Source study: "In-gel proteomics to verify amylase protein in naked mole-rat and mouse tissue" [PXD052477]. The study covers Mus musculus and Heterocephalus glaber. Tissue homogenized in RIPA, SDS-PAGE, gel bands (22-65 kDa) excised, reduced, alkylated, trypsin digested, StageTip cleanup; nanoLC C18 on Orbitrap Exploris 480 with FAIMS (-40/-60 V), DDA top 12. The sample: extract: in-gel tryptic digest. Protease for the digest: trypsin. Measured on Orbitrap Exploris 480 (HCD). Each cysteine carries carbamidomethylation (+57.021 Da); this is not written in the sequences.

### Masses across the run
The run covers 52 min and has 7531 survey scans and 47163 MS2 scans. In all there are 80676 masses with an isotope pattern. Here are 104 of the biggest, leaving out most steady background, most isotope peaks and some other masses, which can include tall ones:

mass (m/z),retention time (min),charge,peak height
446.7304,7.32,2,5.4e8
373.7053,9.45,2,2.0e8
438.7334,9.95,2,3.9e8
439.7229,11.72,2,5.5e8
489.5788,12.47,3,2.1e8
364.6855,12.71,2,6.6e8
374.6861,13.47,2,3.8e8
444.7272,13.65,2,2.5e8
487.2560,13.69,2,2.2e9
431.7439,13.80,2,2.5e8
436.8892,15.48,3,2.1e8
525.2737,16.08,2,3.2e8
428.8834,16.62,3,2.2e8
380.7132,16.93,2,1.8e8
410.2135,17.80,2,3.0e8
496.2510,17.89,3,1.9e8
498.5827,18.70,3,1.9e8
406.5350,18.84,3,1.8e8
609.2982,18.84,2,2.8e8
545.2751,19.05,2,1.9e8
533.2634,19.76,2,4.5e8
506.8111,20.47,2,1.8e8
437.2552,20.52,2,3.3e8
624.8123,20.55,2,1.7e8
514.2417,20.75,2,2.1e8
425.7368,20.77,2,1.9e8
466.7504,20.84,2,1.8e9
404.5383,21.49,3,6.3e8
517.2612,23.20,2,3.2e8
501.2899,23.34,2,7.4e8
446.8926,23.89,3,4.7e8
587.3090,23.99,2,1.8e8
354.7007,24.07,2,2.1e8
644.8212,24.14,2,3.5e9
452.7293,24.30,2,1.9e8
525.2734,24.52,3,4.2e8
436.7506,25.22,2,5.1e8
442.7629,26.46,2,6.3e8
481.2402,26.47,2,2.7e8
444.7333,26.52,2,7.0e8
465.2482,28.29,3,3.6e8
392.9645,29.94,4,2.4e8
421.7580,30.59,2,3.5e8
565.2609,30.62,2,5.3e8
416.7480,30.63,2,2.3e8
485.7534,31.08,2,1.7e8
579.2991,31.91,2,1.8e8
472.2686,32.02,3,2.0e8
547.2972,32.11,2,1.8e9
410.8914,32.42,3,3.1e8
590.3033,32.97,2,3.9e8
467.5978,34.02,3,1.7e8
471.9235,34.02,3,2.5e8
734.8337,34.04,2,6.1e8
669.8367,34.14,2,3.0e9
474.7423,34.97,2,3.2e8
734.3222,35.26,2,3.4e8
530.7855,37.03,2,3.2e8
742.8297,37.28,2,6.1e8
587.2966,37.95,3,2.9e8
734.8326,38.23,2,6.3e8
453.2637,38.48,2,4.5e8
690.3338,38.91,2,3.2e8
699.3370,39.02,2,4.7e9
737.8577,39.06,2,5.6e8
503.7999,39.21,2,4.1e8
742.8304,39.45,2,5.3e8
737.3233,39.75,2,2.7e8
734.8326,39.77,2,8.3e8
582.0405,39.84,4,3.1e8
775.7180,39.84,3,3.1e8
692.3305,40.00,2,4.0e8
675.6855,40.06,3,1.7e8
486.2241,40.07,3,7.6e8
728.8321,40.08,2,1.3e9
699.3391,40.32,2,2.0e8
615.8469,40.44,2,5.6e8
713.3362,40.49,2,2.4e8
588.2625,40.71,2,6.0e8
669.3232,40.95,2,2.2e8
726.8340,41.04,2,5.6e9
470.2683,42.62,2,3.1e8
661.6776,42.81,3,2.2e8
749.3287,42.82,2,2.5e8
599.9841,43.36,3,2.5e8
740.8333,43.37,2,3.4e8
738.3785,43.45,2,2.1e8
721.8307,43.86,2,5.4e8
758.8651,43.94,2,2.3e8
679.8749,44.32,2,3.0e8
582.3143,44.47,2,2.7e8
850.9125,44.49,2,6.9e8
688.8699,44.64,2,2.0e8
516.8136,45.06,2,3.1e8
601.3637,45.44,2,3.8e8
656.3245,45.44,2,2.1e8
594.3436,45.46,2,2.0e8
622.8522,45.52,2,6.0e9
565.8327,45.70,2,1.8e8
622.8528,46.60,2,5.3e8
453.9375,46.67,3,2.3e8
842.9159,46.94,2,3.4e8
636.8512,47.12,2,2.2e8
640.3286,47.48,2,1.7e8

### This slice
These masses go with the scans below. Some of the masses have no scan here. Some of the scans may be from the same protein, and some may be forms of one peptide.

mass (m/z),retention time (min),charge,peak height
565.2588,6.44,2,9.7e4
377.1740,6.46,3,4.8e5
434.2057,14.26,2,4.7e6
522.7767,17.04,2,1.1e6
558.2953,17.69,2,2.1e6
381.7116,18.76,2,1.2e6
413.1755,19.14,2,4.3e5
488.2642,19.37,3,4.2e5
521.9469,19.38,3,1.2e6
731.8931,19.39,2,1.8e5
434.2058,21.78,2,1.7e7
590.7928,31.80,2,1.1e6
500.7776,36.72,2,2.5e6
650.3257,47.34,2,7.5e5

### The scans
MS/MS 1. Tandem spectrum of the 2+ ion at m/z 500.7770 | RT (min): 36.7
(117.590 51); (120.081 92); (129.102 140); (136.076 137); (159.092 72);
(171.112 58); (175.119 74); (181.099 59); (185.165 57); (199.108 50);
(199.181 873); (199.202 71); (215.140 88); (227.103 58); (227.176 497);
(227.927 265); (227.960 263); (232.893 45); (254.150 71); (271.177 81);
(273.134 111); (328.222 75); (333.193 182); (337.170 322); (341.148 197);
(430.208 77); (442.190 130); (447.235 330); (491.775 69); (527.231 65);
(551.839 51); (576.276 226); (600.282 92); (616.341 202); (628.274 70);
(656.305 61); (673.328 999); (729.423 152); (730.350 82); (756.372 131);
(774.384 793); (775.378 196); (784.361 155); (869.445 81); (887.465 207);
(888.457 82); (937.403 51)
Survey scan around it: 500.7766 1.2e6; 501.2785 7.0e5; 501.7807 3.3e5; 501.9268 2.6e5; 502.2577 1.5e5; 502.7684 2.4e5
Sequence: ILTPENWK
P(correct): 99%
Other possibilities: nothing close
Fragment annotation: 333.193 = y2 | 447.235 = y3 | 576.276 = y4 | 673.328 = y5 | 337.170 = y5 2+ | 774.384 = y6 | 887.465 = y7 | 227.176 = b2 | 328.222 = b3 | 129.102 = y1-H2O | 430.208 = y3-NH3 | 656.305 = y5-NH3 | 756.372 = y6-H2O | 869.445 = y7-H2O | 199.181 = a2 | 491.775 = p-H2O 2+ | 171.112 = int. TP-CO | 181.099 = int. TP-H2O | 199.108 = int. TP | 215.140 = int. LT | 227.103 = int. PE | 341.148 = int. PEN | 159.092 = imm. W

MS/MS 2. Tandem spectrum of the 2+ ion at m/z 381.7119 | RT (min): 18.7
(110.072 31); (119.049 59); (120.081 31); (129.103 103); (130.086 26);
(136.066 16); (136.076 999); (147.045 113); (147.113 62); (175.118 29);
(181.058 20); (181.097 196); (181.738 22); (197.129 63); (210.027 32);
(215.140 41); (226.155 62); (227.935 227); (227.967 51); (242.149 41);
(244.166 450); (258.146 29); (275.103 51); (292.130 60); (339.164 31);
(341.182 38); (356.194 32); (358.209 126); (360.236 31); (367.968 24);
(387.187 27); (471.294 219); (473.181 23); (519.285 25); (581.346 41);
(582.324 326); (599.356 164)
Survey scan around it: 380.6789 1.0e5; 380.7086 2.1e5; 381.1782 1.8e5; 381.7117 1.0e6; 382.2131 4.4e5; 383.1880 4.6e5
Sequence: YQAGVPK
P(correct): 70%
Other possibilities: nothing close
Fragment annotation: 147.113 = y1 | 244.166 = y2 | 471.294 = y5 | 599.356 = y6 | 292.130 = b2 | 129.103 = y1-H2O | 130.086 = y1-NH3 | 226.155 = y2-H2O | 582.324 = y6-NH3 | 275.103 = b2-NH3 | 197.129 = int. VP | 356.194 = int. QAGV | 136.076 = imm. Y

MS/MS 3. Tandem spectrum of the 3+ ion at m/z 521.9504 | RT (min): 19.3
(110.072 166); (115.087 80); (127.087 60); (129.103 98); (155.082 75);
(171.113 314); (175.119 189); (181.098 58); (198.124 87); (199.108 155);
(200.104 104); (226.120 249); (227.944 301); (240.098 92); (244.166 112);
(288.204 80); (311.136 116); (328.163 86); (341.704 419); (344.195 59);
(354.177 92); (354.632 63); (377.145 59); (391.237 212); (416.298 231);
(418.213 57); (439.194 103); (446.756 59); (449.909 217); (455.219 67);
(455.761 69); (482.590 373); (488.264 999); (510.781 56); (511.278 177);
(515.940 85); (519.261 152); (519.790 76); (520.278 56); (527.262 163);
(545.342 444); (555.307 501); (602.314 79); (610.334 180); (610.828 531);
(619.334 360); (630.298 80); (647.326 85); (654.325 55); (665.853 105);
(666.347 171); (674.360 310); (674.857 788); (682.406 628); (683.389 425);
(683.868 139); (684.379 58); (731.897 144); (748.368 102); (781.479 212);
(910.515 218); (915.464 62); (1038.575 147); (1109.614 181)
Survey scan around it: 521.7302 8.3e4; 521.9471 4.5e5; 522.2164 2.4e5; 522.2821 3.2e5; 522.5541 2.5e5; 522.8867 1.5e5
Sequence: TPQQAQEVHEKLR
P(correct): 90%
Other possibilities: nothing close
Fragment annotation: 175.119 = y1 | 288.204 = y2 | 416.298 = y3 | 545.342 = y4 | 682.406 = y5 | 341.704 = y5 2+ | 781.479 = y6 | 391.237 = y6 2+ | 910.515 = y7 | 455.761 = y7 2+ | 1038.575 = y8 | 519.790 = y8 2+ | 1109.614 = y9 | 555.307 = y9 2+ | 619.334 = y10 2+ | 731.897 = y12 2+ | 488.264 = y12 3+ | 199.108 = b2 | 455.219 = b4 | 654.325 = b6 | 446.756 = y7-H2O 2+ | 510.781 = y8-H2O 2+ | 511.278 = y8-NH3 2+ | 610.334 = y10-H2O 2+ | 610.828 = y10-NH3 2+ | 674.360 = y11-H2O 2+ | 674.857 = y11-NH3 2+ | 181.098 = b2-H2O | 630.298 = b11-NH3 2+ | 171.113 = a2 | 515.940 = p-H2O 3+ | 198.124 = int. PQ-CO | 200.104 = int. QA | 226.120 = int. PQ | 328.163 = int. QQA | 354.177 = int. PQQ | 110.072 = imm. H

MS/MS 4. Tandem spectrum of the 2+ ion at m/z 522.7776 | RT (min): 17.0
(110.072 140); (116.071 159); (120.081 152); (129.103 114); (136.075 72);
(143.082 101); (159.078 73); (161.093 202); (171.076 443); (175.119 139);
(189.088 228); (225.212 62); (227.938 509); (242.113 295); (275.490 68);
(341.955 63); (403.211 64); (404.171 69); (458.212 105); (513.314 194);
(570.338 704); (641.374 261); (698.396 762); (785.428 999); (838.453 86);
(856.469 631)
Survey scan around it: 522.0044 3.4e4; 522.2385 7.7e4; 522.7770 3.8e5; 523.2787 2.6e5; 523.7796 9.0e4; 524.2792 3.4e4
Sequence: STASGAGPQLR
P(correct): 99%
Other possibilities: nothing close
Fragment annotation: 175.119 = y1 | 513.314 = y4 | 570.338 = y5 | 641.374 = y6 | 698.396 = y7 | 785.428 = y8 | 856.469 = y9 | 189.088 = b2 | 838.453 = y9-H2O | 171.076 = b2-H2O | 242.113 = b3-H2O | 161.093 = a2 | 159.078 = int. AS

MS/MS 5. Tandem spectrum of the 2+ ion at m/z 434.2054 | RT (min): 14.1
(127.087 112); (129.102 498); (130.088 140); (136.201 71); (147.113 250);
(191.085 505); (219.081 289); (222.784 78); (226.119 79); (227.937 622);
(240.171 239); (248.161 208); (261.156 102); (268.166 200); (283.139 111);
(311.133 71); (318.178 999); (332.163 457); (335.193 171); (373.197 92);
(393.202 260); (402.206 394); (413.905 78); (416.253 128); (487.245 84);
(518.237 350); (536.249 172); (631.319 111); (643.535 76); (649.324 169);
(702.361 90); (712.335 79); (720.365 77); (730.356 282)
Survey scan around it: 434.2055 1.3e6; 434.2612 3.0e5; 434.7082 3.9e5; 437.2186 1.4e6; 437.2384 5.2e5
Sequence: M[Oxidation]ALQCTK
P(correct): 75%
Other possibilities: nothing close
Fragment annotation: 147.113 = y1 | 248.161 = y2 | 536.249 = y4 | 649.324 = y5 | 720.365 = y6 | 219.081 = b2 | 332.163 = b3 | 129.102 = y1-H2O | 130.088 = y1-NH3 | 518.237 = y4-H2O | 631.319 = y5-H2O | 702.361 = y6-H2O | 268.166 = b3-CH4SO | 191.085 = a2 | 402.206 = p-CH4SO 2+

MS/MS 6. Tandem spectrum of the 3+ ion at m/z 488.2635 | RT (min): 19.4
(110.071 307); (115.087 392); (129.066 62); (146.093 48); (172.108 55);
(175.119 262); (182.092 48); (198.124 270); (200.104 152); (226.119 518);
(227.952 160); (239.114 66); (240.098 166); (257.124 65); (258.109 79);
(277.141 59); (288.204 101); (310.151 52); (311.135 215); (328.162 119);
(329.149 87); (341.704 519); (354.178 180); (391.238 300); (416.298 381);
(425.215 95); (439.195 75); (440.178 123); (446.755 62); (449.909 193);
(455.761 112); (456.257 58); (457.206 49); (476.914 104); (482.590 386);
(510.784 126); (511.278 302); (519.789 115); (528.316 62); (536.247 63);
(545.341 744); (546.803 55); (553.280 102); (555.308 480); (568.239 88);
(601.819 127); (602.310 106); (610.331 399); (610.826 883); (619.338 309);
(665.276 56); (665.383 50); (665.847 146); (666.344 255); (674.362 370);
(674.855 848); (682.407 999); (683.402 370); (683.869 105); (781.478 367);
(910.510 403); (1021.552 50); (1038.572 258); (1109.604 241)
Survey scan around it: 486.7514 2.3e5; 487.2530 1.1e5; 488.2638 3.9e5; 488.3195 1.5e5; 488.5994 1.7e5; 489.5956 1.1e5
Relative to scan 3, this peptide measures about 101.06 Da lighter. The two peak together, so the shorter may have broken off the longer in the ion source. Recurring here: that scan's y6 2+, y7, y7 2+, y8, y8 2+, y9, y9 2+ and y10 2+.
Sequence: PQQAQEVHEKLR
P(correct): 99%
Other possibilities: nothing close
Fragment annotation: 175.119 = y1 | 288.204 = y2 | 416.298 = y3 | 545.341 = y4 | 682.407 = y5 | 341.704 = y5 2+ | 391.238 = y6 2+ | 910.510 = y7 | 455.761 = y7 2+ | 1038.572 = y8 | 519.789 = y8 2+ | 1109.604 = y9 | 555.308 = y9 2+ | 619.338 = y10 2+ | 226.119 = b2 | 354.178 = b3 | 425.215 = b4 | 553.280 = b5 | 528.316 = y4-NH3 | 446.755 = y7-H2O 2+ | 1021.552 = y8-NH3 | 510.784 = y8-H2O 2+ | 511.278 = y8-NH3 2+ | 610.331 = y10-H2O 2+ | 610.826 = y10-NH3 2+ | 674.362 = y11-H2O 2+ | 674.855 = y11-NH3 2+ | 536.247 = b5-NH3 | 198.124 = a2 | 482.590 = p-NH3 3+ | 172.108 = int. QA-CO | 200.104 = int. QA | 240.098 = int. QE-H2O | 257.124 = int. QQ | 258.109 = int. QE | 328.162 = int. QQA | 457.206 = int. QAQE | 110.071 = imm. H

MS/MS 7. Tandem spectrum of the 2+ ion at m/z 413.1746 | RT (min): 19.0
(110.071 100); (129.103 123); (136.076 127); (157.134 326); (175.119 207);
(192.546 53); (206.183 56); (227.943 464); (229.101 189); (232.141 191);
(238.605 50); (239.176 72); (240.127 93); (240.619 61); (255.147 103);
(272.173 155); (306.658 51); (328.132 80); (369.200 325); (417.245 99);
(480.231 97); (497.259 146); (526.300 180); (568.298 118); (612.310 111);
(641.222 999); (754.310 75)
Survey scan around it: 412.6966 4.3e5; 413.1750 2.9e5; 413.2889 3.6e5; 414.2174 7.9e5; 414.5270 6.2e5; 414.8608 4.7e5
Sequence: no reliable match

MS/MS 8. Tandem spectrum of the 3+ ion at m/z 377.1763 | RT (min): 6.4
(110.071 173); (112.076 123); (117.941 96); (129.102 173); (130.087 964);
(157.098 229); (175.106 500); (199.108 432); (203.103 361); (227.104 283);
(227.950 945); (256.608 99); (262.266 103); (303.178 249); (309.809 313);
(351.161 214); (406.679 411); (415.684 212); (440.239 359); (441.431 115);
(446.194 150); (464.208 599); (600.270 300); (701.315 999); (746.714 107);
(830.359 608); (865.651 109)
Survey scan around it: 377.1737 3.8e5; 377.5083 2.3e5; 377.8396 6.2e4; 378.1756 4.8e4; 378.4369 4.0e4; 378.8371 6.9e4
Sequence: TTPETCHQR
P(correct): 90%
Other possibilities: nothing close
Fragment annotation: 303.178 = y2 | 440.239 = y3 | 600.270 = y4 | 701.315 = y5 | 351.161 = y5 2+ | 830.359 = y6 | 415.684 = y6 2+ | 464.208 = y7 2+ | 309.809 = y7 3+ | 203.103 = b2 | 406.679 = y6-H2O 2+ | 175.106 = a2 | 199.108 = int. TP | 227.104 = int. PE | 110.071 = imm. H

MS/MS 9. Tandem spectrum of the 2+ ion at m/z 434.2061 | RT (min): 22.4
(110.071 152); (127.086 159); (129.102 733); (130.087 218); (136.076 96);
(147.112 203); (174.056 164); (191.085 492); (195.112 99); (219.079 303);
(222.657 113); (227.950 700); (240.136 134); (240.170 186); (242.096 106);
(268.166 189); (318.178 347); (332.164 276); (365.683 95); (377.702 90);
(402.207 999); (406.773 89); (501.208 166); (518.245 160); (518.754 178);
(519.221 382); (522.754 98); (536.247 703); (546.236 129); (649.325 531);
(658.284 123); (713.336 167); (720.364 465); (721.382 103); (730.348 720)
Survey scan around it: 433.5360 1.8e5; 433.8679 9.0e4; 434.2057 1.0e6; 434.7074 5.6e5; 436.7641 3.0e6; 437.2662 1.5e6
Sequence: M[Oxidation]ALQCTK
P(correct): 65%
Other possibilities: nothing close
Fragment annotation: 147.112 = y1 | 536.247 = y4 | 649.325 = y5 | 720.364 = y6 | 219.079 = b2 | 332.164 = b3 | 129.102 = y1-H2O | 130.087 = y1-NH3 | 518.245 = y4-H2O | 519.221 = y4-NH3 | 268.166 = b3-CH4SO | 191.085 = a2 | 402.207 = p-CH4SO 2+

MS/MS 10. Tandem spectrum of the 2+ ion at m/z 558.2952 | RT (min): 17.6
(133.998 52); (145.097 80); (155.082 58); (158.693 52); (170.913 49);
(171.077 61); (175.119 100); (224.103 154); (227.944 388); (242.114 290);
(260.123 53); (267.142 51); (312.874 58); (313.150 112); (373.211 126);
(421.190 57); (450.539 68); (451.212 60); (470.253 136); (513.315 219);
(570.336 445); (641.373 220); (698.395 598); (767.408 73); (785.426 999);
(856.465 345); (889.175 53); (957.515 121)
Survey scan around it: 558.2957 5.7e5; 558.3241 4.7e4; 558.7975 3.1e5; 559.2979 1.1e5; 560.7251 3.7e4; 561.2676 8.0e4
Relative to scan 4, this peptide measures about 71.04 Da heavier. The peaks in common include that scan's y1, y4, y5, y6, y7, y8 and y9. Shifted by that mass: scan 4's b2 to 260.123 (b3 here).
Sequence: ASTASGAGPQLR
P(correct): 99%
Other possibilities: nothing close
Fragment annotation: 175.119 = y1 | 513.315 = y4 | 570.336 = y5 | 641.373 = y6 | 698.395 = y7 | 785.426 = y8 | 856.465 = y9 | 957.515 = y10 | 260.123 = b3 | 470.253 = y10-H2O 2+ | 242.114 = b3-H2O | 313.150 = b4-H2O | 155.082 = int. GP

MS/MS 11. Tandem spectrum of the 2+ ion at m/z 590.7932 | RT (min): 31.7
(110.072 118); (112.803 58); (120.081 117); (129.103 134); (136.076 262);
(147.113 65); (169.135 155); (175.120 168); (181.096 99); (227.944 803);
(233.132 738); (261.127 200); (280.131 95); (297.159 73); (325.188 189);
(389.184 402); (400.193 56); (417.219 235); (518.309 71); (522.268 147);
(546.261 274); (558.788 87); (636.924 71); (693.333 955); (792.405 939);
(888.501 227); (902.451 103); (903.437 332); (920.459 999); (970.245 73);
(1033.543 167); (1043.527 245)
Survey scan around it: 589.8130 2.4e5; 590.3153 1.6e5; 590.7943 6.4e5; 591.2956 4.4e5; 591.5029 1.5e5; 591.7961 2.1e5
Sequence: M[Oxidation]LQVFEQNR
P(correct): 99%
Other possibilities: nothing close
Fragment annotation: 175.120 = y1 | 417.219 = y3 | 546.261 = y4 | 693.333 = y5 | 792.405 = y6 | 920.459 = y7 | 1033.543 = y8 | 261.127 = b2 | 389.184 = b3 | 400.193 = y3-NH3 | 902.451 = y7-H2O | 903.437 = y7-NH3 | 325.188 = b3-CH4SO | 233.132 = a2 | 120.081 = imm. F

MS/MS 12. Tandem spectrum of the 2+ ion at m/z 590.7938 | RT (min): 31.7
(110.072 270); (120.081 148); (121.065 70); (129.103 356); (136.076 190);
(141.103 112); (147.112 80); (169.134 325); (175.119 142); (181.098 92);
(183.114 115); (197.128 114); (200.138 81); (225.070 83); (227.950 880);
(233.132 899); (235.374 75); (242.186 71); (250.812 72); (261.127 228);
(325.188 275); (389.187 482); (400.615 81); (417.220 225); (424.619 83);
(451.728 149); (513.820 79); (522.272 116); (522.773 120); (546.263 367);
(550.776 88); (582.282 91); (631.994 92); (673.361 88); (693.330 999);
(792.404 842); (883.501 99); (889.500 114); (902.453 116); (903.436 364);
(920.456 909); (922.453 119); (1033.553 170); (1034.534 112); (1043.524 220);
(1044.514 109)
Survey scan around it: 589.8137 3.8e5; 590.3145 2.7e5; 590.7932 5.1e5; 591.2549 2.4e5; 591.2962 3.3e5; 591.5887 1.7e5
The same precursor as scan 11 and at about the same time. Recurring here: that scan's b3, y1, y3, y4, y5, y6, y7 and y8.
Sequence: M[Oxidation]LQVFEQNR
P(correct): 99%
Other possibilities: nothing close
Fragment annotation: 175.119 = y1 | 417.220 = y3 | 546.263 = y4 | 693.330 = y5 | 792.404 = y6 | 920.456 = y7 | 1033.553 = y8 | 261.127 = b2 | 389.187 = b3 | 902.453 = y7-H2O | 903.436 = y7-NH3 | 451.728 = y7-H2O 2+ | 197.128 = b2-CH4SO | 325.188 = b3-CH4SO | 233.132 = a2 | 582.282 = p-NH3 2+ | 120.081 = imm. F

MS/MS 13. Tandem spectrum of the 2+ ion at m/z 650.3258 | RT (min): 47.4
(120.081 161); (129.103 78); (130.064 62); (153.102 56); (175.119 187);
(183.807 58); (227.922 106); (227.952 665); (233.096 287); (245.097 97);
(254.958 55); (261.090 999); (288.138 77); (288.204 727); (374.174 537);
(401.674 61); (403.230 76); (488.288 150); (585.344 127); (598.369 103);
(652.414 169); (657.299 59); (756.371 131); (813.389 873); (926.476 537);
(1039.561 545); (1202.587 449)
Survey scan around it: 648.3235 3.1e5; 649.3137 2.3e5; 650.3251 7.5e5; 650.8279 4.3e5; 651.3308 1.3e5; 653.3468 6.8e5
Sequence: unknown

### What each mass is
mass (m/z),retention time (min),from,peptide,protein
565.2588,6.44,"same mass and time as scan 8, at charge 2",TTPETCHQR,TK2
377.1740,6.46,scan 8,TTPETCHQR,TK2
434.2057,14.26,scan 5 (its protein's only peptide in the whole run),M[Oxidation]ALQCTK (uncertain),"Cryba4, if the peptide is right (rests on one peptide)"
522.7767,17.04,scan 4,STASGAGPQLR,TK2
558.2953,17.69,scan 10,ASTASGAGPQLR,TK2
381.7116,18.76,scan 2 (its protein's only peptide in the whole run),YQAGVPK (uncertain),"Cpq, if the peptide is right (rests on one peptide)"
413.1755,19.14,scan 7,unknown,-
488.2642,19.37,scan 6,PQQAQEVHEKLR,Tpi1
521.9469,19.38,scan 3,TPQQAQEVHEKLR,Tpi1
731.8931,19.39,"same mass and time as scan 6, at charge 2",PQQAQEVHEKLR,Tpi1
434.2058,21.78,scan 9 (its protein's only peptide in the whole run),M[Oxidation]ALQCTK (uncertain),"Cryba4, if the peptide is right (rests on one peptide)"
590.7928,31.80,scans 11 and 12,M[Oxidation]LQVFEQNR,TK2
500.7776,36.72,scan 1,ILTPENWK,TK2
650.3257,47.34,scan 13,unknown,-

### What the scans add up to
- Scans 1, 4, 8, 10, 11 and 12: 5 peptides of Thymidine kinase 2, mitochondrial (TK2, G5BDG5, Heterocephalus glaber). These scans cover residues 23-34, 183-191, 243-251 and 254-261 of its 264 residues.
- Scans 3 and 6: 2 peptides of Triosephosphate isomerase (Tpi1, P17751, Mus musculus). These scans cover residues 178-190 of its 249 residues.